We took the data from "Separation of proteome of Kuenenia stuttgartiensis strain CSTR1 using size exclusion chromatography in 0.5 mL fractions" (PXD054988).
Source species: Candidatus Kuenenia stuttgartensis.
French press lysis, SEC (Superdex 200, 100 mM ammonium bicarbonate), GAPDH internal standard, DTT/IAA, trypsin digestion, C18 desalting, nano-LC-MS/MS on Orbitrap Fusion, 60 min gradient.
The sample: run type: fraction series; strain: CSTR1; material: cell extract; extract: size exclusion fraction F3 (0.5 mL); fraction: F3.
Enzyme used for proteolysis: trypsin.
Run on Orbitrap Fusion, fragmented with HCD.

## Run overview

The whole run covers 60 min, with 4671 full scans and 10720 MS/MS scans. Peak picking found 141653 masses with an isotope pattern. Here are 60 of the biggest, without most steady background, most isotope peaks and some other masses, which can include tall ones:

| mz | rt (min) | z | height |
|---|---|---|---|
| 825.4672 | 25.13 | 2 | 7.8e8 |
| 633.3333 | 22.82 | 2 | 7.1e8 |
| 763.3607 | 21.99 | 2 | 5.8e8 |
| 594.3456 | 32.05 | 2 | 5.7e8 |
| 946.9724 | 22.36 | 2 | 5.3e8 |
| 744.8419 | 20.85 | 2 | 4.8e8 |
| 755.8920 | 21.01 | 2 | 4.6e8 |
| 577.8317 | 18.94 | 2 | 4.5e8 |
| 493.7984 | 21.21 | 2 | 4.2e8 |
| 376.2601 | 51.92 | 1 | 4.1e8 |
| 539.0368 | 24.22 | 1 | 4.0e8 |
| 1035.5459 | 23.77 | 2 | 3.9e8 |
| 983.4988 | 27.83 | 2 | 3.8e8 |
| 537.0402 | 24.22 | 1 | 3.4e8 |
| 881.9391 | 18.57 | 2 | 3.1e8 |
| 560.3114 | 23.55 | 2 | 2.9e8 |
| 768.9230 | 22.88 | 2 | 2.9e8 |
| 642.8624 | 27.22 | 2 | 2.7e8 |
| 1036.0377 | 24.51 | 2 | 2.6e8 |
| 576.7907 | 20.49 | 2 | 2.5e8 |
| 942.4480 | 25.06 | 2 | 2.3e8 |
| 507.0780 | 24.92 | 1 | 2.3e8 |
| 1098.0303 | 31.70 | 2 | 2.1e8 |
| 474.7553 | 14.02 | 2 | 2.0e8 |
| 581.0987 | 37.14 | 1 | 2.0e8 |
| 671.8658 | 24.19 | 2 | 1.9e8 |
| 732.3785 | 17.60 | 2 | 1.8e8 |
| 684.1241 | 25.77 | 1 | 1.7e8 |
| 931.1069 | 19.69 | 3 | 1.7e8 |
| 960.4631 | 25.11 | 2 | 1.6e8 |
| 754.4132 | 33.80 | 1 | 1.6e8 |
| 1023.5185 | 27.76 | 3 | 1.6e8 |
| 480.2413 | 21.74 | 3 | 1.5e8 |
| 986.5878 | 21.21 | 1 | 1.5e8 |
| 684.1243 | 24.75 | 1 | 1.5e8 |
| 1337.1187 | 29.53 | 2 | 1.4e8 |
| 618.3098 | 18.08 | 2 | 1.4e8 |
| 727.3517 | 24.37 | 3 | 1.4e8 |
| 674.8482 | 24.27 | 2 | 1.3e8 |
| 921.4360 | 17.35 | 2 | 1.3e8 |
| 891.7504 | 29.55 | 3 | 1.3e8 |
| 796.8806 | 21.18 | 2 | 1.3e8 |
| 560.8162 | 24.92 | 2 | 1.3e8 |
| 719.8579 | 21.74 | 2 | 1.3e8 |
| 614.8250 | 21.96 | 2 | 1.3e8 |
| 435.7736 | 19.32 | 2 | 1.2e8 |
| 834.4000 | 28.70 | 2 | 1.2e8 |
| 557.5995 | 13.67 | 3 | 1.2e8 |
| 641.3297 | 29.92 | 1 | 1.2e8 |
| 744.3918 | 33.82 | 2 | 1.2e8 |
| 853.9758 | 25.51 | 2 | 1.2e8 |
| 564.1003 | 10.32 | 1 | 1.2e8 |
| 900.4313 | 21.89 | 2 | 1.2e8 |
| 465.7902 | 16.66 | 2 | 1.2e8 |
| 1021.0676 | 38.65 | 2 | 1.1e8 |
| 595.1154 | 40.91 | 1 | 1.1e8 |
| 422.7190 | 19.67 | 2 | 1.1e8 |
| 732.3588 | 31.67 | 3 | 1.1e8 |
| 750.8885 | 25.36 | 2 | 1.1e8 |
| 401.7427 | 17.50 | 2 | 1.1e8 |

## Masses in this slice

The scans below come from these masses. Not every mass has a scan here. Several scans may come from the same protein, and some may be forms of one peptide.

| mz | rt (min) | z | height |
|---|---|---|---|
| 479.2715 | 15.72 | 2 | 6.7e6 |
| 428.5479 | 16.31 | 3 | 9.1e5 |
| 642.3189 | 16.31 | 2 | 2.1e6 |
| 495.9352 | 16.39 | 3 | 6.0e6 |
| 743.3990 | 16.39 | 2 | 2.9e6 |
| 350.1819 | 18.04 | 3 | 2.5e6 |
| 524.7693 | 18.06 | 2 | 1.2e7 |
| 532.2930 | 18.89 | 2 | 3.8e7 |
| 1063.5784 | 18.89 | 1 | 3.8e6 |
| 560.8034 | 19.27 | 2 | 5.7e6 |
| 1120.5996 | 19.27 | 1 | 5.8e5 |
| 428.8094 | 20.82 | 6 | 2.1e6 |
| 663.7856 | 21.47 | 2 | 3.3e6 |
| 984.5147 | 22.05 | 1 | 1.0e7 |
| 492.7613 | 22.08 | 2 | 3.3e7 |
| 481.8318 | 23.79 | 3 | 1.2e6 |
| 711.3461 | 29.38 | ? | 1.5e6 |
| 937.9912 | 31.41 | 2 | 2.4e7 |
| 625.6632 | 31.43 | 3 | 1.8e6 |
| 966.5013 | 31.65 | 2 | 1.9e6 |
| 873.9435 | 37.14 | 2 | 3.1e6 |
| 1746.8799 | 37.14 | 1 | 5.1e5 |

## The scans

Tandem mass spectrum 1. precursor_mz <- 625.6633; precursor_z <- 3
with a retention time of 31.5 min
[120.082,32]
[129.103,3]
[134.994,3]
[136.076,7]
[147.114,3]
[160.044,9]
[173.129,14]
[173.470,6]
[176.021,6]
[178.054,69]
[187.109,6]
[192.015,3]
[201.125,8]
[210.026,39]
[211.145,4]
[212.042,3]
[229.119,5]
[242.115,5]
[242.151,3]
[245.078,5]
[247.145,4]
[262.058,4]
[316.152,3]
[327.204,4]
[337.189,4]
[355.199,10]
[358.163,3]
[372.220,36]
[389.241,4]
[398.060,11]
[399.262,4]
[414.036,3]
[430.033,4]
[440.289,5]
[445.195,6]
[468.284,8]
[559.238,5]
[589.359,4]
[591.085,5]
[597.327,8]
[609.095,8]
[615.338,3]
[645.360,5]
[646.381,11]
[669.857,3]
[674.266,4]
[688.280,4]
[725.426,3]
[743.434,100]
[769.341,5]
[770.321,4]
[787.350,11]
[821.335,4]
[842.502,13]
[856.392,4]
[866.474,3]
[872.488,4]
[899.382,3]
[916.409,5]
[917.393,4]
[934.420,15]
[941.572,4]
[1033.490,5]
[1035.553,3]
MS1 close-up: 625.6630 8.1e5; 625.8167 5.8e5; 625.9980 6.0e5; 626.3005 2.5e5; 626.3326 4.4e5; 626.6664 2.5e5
Fragment annotation:
y1 +K: 147.11
y3 +LE: 389.24
y5 +SL: 589.36
y6 +G: 646.38
y7 +P: 743.43
y7 2+: 372.22
y8 +V: 842.50
y9 +V: 941.57
b2 +LD: 229.12
b5 +TND: 559.24
b6 +E: 688.28
b7 +V: 787.35
b8 +F: 934.42
b9 +V: 1033.49
y1-H2O: 129.10
y7-H2O: 725.43
b7-H2O: 769.34
b7-NH3: 770.32
b8-H2O: 916.41
b8-NH3: 917.39
a2: 201.13
internal-PGS: 242.12
internal-DE: 245.08
internal-VF: 247.15
internal-PGSL: 355.20
internal-PGSLL: 468.28
internal-PGSLLE: 597.33
Imm-F: 120.08
Matches: {"LDTNDEVFVVPGSLLEK": "99%"}

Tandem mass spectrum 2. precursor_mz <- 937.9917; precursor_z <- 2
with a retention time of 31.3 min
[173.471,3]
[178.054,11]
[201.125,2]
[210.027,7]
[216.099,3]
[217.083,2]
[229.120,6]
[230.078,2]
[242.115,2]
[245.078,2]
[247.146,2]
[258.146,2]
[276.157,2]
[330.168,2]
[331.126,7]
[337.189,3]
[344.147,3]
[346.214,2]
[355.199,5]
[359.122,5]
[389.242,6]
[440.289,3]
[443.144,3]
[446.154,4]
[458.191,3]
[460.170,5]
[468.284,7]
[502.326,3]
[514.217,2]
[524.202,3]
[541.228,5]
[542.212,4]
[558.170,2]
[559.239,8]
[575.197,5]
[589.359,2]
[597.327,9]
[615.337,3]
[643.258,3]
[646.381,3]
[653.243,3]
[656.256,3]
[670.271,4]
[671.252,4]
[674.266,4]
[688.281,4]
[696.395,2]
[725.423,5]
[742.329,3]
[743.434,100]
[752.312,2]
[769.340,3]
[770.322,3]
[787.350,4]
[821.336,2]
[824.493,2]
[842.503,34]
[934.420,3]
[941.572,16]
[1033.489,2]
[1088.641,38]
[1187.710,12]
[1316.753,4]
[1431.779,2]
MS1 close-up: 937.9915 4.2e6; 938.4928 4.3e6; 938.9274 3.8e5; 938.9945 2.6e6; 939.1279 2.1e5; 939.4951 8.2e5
Same neutral mass as scan 1, in a different charge state and at about the same time. Shared peaks include that scan's b8, b9, y3, y5, y6, y7, y8 and y9.
Fragment annotation:
y2 +EK: 276.16
y3 +L: 389.24
y4 +L: 502.33
y5 +S: 589.36
y6 +G: 646.38
y7 +P: 743.43
y8 +V: 842.50
y9 +V: 941.57
y10 +F: 1088.64
y11 +V: 1187.71
y12 +E: 1316.75
y13 +D: 1431.78
b2 +LD: 229.12
b3 +T: 330.17
b5 +ND: 559.24
b6 +E: 688.28
b7 +V: 787.35
b8 +F: 934.42
b9 +V: 1033.49
y2-H2O: 258.15
y7-H2O: 725.42
y8-H2O: 824.49
b5-H2O: 541.23
b5-NH3: 542.21
b6-H2O: 670.27
b6-NH3: 671.25
b7-H2O: 769.34
b7-NH3: 770.32
a2: 201.13
internal-TN: 216.10
internal-DT: 217.08
internal-ND: 230.08
internal-PGS: 242.12
internal-DE: 245.08
internal-VF: 247.15
internal-DTN: 331.13
internal-DEV: 344.15
internal-VFV: 346.21
internal-PGSL: 355.20
internal-NDE: 359.12
internal-DTND: 446.15
internal-NDEV: 458.19
internal-TNDE: 460.17
internal-PGSLL: 468.28
internal-PGSLLE: 597.33
Matches: {"LDTNDEVFVVPGSLLEK": "99%"}

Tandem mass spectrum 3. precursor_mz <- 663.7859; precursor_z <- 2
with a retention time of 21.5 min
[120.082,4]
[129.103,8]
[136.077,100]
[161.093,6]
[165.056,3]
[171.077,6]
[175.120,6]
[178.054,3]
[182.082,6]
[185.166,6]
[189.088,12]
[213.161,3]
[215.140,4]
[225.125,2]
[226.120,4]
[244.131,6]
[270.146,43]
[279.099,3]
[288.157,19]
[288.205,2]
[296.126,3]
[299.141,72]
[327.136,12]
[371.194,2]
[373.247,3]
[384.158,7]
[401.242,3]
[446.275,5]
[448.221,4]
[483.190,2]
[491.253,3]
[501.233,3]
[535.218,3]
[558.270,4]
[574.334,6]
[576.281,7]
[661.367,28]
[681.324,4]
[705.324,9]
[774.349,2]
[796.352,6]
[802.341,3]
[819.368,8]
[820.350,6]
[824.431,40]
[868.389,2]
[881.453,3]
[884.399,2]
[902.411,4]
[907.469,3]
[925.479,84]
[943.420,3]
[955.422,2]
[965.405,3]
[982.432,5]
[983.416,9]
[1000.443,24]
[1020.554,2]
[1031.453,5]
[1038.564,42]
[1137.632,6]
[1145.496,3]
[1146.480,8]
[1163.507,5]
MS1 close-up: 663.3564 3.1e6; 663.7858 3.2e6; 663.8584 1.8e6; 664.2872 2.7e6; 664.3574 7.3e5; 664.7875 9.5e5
Fragment annotation:
y1 +Y: 182.08
y2 +N: 296.13
y5 +KQE: 681.32
y6 +D: 796.35
y7 +F: 943.42
y8 +G: 1000.44
y9 +Y: 1163.51
b2 +YY: 327.14
b3 +G: 384.16
b6 +FDK: 774.35
b7 +Q: 902.41
b8 +E: 1031.45
b9 +N: 1145.50
y2-NH3: 279.10
y4-H2O: 535.22
y8-H2O: 982.43
y8-NH3: 983.42
y9-NH3: 1146.48
b7-H2O: 884.40
a2: 299.14
internal-DK: 244.13
internal-GFDK: 448.22
internal-YGFD: 483.19
internal-DKQE: 501.23
Imm-F: 120.08
Imm-Y: 136.08
Matches: {"YYGFDKQENY": "99%"}

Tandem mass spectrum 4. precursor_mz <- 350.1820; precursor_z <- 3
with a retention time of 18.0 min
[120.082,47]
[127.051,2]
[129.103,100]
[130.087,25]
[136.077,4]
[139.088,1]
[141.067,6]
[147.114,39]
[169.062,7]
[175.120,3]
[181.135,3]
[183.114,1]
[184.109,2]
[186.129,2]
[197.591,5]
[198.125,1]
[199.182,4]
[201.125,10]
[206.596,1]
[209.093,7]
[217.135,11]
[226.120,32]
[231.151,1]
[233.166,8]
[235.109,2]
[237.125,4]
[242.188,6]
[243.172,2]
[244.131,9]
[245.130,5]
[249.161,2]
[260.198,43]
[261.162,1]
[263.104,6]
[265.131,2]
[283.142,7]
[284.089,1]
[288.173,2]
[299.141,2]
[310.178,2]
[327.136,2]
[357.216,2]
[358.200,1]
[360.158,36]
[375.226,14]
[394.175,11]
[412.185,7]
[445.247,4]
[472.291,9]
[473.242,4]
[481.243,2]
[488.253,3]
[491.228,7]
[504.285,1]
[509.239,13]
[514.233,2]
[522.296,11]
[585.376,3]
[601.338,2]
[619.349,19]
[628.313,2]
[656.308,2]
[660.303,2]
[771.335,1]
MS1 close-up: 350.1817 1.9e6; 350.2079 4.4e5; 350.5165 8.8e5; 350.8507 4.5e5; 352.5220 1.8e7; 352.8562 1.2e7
Fragment annotation:
y1 +K: 147.11
y2 +L: 260.20
y3 +D: 375.23
y4 +F: 522.30
y5 +P: 619.35
y5 2+: 310.18
y1-H2O: 129.10
y1-NH3: 130.09
y2-H2O: 242.19
y2-NH3: 243.17
y3-H2O: 357.22
y3-NH3: 358.20
y4-H2O: 504.29
y5-H2O: 601.34
b2-H2O: 169.06
b3-H2O: 284.09
b4-H2O: 412.19
b4-H2O 2+: 206.60
b5-H2O: 509.24
b6-H2O: 656.31
b7-H2O: 771.34
internal-PF-CO: 217.14
internal-FD-CO: 235.11
internal-DK: 244.13
internal-PF: 245.13
internal-FD: 263.10
internal-PFD: 360.16
internal-PFDL: 473.24
internal-DKPF: 488.25
Imm-F: 120.08
Matches: {"EGDKPFDLK": "99%"}

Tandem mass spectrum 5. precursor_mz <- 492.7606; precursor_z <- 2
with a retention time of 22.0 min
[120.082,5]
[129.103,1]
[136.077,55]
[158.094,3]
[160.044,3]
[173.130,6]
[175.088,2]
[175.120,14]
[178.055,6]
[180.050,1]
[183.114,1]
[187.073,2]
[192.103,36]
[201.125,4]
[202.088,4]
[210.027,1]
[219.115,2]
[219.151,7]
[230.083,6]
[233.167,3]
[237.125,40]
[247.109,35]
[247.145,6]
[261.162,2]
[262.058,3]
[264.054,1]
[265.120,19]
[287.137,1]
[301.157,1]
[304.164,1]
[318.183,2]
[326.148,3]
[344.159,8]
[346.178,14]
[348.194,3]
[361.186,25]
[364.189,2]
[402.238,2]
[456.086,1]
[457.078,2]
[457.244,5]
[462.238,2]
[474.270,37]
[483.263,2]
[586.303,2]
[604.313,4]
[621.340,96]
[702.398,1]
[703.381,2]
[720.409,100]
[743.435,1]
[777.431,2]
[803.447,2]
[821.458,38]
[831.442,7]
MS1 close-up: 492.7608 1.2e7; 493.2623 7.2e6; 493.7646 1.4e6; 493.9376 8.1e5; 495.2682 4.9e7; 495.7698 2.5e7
Fragment annotation:
y1 +R: 175.12
y2 +E: 304.16
y3 +G: 361.19
y4 +I: 474.27
y5 +F: 621.34
y6 +V: 720.41
y7 +T: 821.46
b2 +YT: 265.12
b3 +V: 364.19
y1-NH3: 158.09
y2-NH3: 287.14
y3-NH3: 344.16
y4-NH3: 457.24
y5-NH3: 604.31
y6-H2O: 702.40
y6-NH3: 703.38
y7-H2O: 803.45
b2-H2O: 247.11
b3-H2O: 346.18
a2: 237.13
internal-TV-CO: 173.13
internal-TV-H2O: 183.11
internal-GE: 187.07
internal-TV: 201.13
internal-VF-CO: 219.15
internal-FI-CO: 233.17
internal-VF: 247.15
internal-FI: 261.16
internal-FIG: 318.18
internal-TVF: 348.19
Imm-F: 120.08
Imm-Y: 136.08
Matches: {"YTVFIGER": "99%"}

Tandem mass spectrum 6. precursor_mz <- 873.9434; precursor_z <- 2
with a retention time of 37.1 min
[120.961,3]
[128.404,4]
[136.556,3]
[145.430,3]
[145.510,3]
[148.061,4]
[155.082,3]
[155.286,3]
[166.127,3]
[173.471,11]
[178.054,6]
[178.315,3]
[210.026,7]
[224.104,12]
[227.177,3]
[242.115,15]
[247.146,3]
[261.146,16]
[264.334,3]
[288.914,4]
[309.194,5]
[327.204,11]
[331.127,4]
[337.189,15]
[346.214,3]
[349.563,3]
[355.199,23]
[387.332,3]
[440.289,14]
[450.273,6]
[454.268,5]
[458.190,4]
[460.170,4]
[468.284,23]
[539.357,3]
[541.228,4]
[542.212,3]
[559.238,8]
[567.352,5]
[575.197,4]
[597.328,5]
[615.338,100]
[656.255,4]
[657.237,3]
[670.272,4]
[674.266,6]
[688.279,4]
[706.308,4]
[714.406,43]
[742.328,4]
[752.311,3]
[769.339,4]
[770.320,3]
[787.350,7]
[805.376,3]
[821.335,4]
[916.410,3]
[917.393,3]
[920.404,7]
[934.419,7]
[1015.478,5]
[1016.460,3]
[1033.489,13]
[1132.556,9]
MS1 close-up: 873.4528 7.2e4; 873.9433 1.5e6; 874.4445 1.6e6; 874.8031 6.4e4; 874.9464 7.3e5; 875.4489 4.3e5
Relative to scan 1, the neutral mass is about 128.10 Da lighter. Recurring here: that scan's b5, b6, b7, b8 and b9. Moved by the same mass: that scan's y3 to 261.15 (y2 here), y7 to 615.34 (y6 here), y8 to 714.41 (y7 here).
Fragment annotation:
y1 +E: 148.06
y2 +L: 261.15
y6: 615.34
y7 +V: 714.41
b5: 559.24
b6 +E: 688.28
b7 +V: 787.35
b8 +F: 934.42
b9 +V: 1033.49
b10 +V: 1132.56
y6-H2O: 597.33
b5-H2O: 541.23
b5-NH3: 542.21
b6-H2O: 670.27
b7-H2O: 769.34
b7-NH3: 770.32
b8-H2O: 916.41
b8-NH3: 917.39
b9-H2O: 1015.48
b9-NH3: 1016.46
internal-PG: 155.08
internal-PGS-H2O: 224.10
internal-LL: 227.18
internal-PGS: 242.12
internal-VF: 247.15
internal-DTN: 331.13
internal-VFV: 346.21
internal-PGSL: 355.20
internal-NDEV: 458.19
internal-TNDE: 460.17
internal-PGSLL: 468.28
Matches: {"LDTNDEVFVVPGSLLE": "99%"}

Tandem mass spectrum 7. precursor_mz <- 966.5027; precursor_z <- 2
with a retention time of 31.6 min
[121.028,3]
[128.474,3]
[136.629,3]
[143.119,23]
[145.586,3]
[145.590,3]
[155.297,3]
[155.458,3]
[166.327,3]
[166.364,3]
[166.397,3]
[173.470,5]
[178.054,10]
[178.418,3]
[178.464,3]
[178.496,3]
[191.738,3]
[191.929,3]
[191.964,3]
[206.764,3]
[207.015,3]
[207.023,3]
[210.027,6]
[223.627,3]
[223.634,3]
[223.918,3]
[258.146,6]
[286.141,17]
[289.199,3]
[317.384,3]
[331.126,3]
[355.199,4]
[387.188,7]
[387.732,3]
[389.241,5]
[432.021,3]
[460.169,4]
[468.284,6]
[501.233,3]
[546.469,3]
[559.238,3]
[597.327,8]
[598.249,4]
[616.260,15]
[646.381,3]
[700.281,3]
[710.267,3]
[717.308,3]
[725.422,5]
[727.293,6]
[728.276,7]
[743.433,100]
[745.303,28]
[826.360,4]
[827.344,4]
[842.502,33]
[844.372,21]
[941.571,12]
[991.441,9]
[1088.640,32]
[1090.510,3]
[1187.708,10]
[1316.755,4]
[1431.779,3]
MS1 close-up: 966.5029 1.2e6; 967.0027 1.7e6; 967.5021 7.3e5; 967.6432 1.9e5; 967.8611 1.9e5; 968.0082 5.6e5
Relative to scan 2, this peptide measures about 57.02 Da heavier. Recurring here: scan 2's y6, y7, y8, y9, y10, y11, y12 and y13. Moved by the same mass: scan 2's b2 to 286.14, b3 to 387.19, b5 to 616.26, b6 to 745.30, b7 to 844.37.
Fragment annotation:
y3 +LEK: 389.24
y6 +GSL: 646.38
y7 +P: 743.43
y8 +V: 842.50
y9 +V: 941.57
y10 +F: 1088.64
y11 +V: 1187.71
y12 +E: 1316.76
y13 +D: 1431.78
b2 +(+57.02)-LD: 286.14
b3 +T: 387.19
b4 +N: 501.23
b5 +D: 616.26
b6 +E: 745.30
b7 +V: 844.37
b8 +F: 991.44
b9 +V: 1090.51
y7-H2O: 725.42
b5-H2O: 598.25
b6-H2O: 727.29
b6-NH3: 728.28
b7-H2O: 826.36
b7-NH3: 827.34
a1: 143.12
a2: 258.15
a6: 717.31
internal-DTN: 331.13
internal-PGSL: 355.20
internal-TNDE: 460.17
internal-PGSLL: 468.28
internal-PGSLLE: 597.33
Matches: {"(+57.02)-LDTNDEVFVVPGSLLEK": "65%", "anything else": "35%"}

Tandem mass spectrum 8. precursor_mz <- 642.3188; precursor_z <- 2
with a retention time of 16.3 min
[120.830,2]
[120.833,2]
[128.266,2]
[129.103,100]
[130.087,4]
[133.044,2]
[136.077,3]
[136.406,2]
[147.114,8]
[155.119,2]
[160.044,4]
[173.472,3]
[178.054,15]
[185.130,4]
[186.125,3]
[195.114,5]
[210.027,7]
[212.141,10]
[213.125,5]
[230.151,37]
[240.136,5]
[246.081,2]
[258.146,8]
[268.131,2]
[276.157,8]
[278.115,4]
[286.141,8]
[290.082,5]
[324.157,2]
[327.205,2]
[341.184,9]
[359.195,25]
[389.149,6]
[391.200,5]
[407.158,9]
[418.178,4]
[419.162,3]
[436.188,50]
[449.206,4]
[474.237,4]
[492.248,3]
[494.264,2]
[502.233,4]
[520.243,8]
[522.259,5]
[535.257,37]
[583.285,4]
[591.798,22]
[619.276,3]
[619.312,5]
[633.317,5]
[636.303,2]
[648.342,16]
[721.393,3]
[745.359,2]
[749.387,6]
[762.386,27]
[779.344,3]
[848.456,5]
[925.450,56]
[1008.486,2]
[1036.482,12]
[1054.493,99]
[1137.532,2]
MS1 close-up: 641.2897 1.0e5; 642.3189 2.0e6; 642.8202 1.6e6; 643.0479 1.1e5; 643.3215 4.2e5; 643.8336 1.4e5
Fragment annotation:
y1 +K: 147.11
y2 +E: 276.16
y3 +C(+57.02): 436.19
y4 +V: 535.26
y5 +I: 648.34
y6 +N: 762.39
y7 +Y: 925.45
y8 +E: 1054.49
y9 2+ +K: 591.80
b2 +TK: 230.15
b3 +E: 359.20
b4 +Y: 522.26
b5 +N: 636.30
b6 +I: 749.39
b7 +V: 848.46
b8 +C(+57.02): 1008.49
b9 +E: 1137.53
y1-H2O: 129.10
y1-NH3: 130.09
y2-H2O: 258.15
y3-H2O: 418.18
y3-NH3: 419.16
y6-NH3: 745.36
y8-H2O: 1036.48
y9-NH3 2+: 583.29
b2-H2O: 212.14
b2-NH3: 213.13
b3-H2O: 341.18
b5-NH3: 619.28
a4: 494.26
a6: 721.39
p-H2O 2+: 633.32
internal-YN: 278.12
internal-C(+57.02)E: 290.08
internal-NIV: 327.21
internal-VC(+57.02)E: 389.15
internal-YNI: 391.20
internal-EYN: 407.16
internal-IVC(+57.02)E: 502.23
internal-EYNI: 520.24
Imm-C(cam): 133.04
Imm-Y: 136.08
Matches: {"TKEYNIVC(+57.02)EK": "99%"}

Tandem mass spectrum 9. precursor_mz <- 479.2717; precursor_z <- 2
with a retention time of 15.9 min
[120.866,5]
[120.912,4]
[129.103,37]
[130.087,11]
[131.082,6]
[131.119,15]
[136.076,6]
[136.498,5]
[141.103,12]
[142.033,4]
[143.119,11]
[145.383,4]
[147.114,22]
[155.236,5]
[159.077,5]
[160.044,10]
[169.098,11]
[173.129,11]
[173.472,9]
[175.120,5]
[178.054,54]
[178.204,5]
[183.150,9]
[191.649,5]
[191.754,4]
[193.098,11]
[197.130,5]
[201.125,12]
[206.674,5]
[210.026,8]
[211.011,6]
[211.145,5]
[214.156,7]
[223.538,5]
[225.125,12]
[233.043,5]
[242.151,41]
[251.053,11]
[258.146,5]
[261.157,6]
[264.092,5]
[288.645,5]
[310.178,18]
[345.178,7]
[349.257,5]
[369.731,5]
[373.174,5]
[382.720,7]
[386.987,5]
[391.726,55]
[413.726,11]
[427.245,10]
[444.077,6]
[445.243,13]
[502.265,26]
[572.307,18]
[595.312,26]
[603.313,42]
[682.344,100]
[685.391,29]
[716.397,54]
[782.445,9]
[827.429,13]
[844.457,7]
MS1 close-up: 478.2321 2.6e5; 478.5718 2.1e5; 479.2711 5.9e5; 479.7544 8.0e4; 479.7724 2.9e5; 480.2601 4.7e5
Fragment annotation:
y1 +K: 147.11
y2 +N: 261.16
y4 +PS: 445.24
y5 +G: 502.27
y6 +T: 603.31
y7 +I: 716.40
y8 +Q: 844.46
b2 +IQ: 242.15
y1-H2O: 129.10
y1-NH3: 130.09
y8-NH3: 827.43
y8-H2O 2+: 413.73
b2-NH3: 225.13
a2: 214.16
Matches: {"IQITGPSNK": "99%"}

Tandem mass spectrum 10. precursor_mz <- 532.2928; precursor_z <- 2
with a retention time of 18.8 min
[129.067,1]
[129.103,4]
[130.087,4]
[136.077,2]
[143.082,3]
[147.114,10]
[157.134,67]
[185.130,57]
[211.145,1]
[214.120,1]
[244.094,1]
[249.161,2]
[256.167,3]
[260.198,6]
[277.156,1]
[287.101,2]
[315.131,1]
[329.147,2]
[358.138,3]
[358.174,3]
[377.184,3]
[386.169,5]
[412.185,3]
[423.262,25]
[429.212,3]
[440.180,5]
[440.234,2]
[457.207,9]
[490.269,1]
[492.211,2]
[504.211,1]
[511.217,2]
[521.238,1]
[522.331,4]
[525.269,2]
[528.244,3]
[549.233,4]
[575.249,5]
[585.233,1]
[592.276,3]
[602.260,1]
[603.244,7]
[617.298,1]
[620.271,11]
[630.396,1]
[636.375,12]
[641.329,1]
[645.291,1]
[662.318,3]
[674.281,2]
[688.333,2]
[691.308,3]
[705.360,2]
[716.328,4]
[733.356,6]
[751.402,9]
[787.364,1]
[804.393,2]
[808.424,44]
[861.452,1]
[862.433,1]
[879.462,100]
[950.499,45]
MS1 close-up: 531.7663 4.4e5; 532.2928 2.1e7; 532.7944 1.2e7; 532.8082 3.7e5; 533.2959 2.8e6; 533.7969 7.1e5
Fragment annotation:
y1 +K: 147.11
y2 +I: 260.20
y3 +Y: 423.26
y4 +V: 522.33
y5 +N: 636.38
y6 +D: 751.40
y7 +G: 808.42
y8 +A: 879.46
y8 2+: 440.23
y9 +A: 950.50
b2 +LA: 185.13
b3 +A: 256.17
b7: 641.33
b8 +Y: 804.39
y1-H2O: 129.10
y1-NH3: 130.09
y8-H2O: 861.45
y8-NH3: 862.43
b8-NH3: 787.36
a2: 157.13
internal-AG: 129.07
internal-AA: 143.08
internal-NV: 214.12
internal-AGD: 244.09
internal-YI-CO: 249.16
internal-YI: 277.16
internal-GDN: 287.10
internal-AAGD: 315.13
internal-DNV: 329.15
internal-AGDN: 358.14
internal-NVY: 377.18
internal-GDNV: 386.17
internal-NVYI: 490.27
internal-DNVY: 492.21
Imm-Y: 136.08
Matches: {"LAAGDNVYIK": "99%"}

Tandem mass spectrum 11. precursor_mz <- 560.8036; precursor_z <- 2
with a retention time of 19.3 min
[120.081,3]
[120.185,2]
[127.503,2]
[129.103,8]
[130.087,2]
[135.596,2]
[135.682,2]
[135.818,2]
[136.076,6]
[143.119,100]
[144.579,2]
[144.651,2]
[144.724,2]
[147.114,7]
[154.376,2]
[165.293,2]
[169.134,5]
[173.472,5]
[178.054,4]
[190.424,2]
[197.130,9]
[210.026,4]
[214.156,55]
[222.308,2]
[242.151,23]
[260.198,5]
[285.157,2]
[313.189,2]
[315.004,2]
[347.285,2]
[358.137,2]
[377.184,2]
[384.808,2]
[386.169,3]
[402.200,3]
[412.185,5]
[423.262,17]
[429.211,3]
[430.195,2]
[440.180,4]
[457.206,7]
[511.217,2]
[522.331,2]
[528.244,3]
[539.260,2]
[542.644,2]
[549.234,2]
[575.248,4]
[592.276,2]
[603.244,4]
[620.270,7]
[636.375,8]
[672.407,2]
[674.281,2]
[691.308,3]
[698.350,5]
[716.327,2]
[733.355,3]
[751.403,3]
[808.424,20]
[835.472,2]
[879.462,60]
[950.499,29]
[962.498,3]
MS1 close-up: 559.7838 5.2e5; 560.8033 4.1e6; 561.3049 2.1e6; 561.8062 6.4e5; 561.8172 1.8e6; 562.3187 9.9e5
Compared with scan 10, the neutral mass is about 57.02 Da heavier. Recurring here: scan 10's y2, y3, y4, y5, y6, y7, y8 and y9. Moved by the same mass: that scan's b2 to 242.15, b3 to 313.19, b7 to 698.35.
Fragment annotation:
y1 +K: 147.11
y2 +I: 260.20
y3 +Y: 423.26
y4 +V: 522.33
y5 +N: 636.38
y6 +D: 751.40
y7 +G: 808.42
y8 +A: 879.46
y9 +A: 950.50
b2 +(+57.02)-LA: 242.15
b3 +A: 313.19
b7: 698.35
y1-H2O: 129.10
y1-NH3: 130.09
a1: 143.12
a2: 214.16
internal-AGDN: 358.14
internal-NVY: 377.18
internal-GDNV: 386.17
Imm-Y: 136.08
Matches: {"(+57.02)-LAAGDNVYIK": "85%", "anything else": "15%"}

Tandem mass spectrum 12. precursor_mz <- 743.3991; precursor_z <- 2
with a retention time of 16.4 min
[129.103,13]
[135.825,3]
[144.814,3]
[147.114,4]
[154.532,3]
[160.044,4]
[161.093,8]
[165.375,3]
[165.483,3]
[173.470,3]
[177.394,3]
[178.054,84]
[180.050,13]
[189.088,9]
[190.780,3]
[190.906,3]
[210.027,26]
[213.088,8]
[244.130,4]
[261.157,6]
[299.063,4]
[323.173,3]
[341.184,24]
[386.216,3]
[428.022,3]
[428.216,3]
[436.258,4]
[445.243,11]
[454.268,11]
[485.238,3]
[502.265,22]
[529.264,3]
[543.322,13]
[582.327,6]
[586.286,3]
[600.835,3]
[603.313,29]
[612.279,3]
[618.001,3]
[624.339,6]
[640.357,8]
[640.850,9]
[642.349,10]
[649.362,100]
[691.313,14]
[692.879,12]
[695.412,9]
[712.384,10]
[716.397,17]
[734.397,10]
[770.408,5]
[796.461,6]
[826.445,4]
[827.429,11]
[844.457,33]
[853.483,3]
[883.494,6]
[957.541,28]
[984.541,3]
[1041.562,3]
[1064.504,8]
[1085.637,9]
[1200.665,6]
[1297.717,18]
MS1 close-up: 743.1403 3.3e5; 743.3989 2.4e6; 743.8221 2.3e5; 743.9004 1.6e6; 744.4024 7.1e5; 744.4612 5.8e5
Against scan 9, the neutral mass is about 528.25 Da heavier. Shared peaks include that scan's y1, y2, y4, y5, y6, y7 and y8. Shifted by that mass: that scan's b2 to 770.41 (b7 here).
Fragment annotation:
y1 +K: 147.11
y2 +N: 261.16
y4 +PS: 445.24
y5 +G: 502.27
y6 +T: 603.31
y7 +I: 716.40
y8 +Q: 844.46
y9 +I: 957.54
y10 +K: 1085.64
y10 2+: 543.32
y11 +D: 1200.67
y11 2+: 600.84
y12 +P: 1297.72
y12 2+: 649.36
y13 2+ +S: 692.88
b2 +TS: 189.09
b5 +PDK: 529.26
b6 +I: 642.35
b7 +Q: 770.41
b8 +I: 883.49
b9 +T: 984.54
b10 +G: 1041.56
y1-H2O: 129.10
y2-NH3: 244.13
y4-NH3: 428.22
y5-NH3: 485.24
y6-NH3: 586.29
y8-H2O: 826.45
y8-NH3: 827.43
y12-H2O 2+: 640.36
y12-NH3 2+: 640.85
b6-H2O: 624.34
a2: 161.09
p-H2O 2+: 734.40
internal-PD: 213.09
internal-PDK: 341.18
internal-PDKI: 454.27
internal-PDKIQ: 582.33
internal-PDKIQI: 695.41
Matches: {"TSPDKIQITGPSNK": "99%"}

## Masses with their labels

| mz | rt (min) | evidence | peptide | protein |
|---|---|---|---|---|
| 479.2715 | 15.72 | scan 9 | IQITGPSNK | DUF4340 domain-containing protein (Q1Q2S8) |
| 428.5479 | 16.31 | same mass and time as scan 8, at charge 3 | TKEYNIVC(+57.02)EK | DUF4340 domain-containing protein (Q1Q2S8) |
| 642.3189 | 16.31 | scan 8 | TKEYNIVC(+57.02)EK | DUF4340 domain-containing protein (Q1Q2S8) |
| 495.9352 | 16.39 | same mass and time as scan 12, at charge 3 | TSPDKIQITGPSNK | DUF4340 domain-containing protein (Q1Q2S8) |
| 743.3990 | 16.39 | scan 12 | TSPDKIQITGPSNK | DUF4340 domain-containing protein (Q1Q2S8) |
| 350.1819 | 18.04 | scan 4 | EGDKPFDLK | DUF4340 domain-containing protein (Q1Q2S8) |
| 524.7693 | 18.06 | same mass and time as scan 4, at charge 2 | EGDKPFDLK | DUF4340 domain-containing protein (Q1Q2S8) |
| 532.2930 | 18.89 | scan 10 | LAAGDNVYIK | DUF4340 domain-containing protein (Q1Q2S8) |
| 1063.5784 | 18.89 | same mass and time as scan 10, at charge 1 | LAAGDNVYIK | DUF4340 domain-containing protein (Q1Q2S8) |
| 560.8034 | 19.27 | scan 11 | (+57.02)-LAAGDNVYIK | DUF4340 domain-containing protein (Q1Q2S8) |
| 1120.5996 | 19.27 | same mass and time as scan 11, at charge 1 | (+57.02)-LAAGDNVYIK | DUF4340 domain-containing protein (Q1Q2S8) |
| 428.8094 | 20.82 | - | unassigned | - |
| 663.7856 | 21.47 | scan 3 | YYGFDKQENY | DUF4340 domain-containing protein (Q1Q2S8) |
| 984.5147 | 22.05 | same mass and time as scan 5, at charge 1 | YTVFIGER | DUF4340 domain-containing protein (Q1Q2S8) |
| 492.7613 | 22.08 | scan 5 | YTVFIGER | DUF4340 domain-containing protein (Q1Q2S8) |
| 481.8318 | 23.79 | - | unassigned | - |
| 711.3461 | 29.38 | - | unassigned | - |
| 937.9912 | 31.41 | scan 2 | LDTNDEVFVVPGSLLEK | DUF4340 domain-containing protein (Q1Q2S8) |
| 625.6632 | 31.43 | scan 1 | LDTNDEVFVVPGSLLEK | DUF4340 domain-containing protein (Q1Q2S8) |
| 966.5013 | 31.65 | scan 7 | (+57.02)-LDTNDEVFVVPGSLLEK (uncertain) | DUF4340 domain-containing protein (Q1Q2S8), if the peptide is right |
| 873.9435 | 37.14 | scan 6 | LDTNDEVFVVPGSLLE | DUF4340 domain-containing protein (Q1Q2S8) |
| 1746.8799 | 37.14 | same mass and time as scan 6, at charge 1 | LDTNDEVFVVPGSLLE | DUF4340 domain-containing protein (Q1Q2S8) |

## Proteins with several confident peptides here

- Scans 1, 2, 3, 4, 5, 6, 8, 9, 10, 11 and 12: 9 peptides of DUF4340 domain-containing protein (KsCSTR_20450, Q1Q2S8, Kuenenia stuttgartiensis). These scans cover residues 105-123, 132-180 and 208-217 of its 809 residues. Scan 7 may belong here too.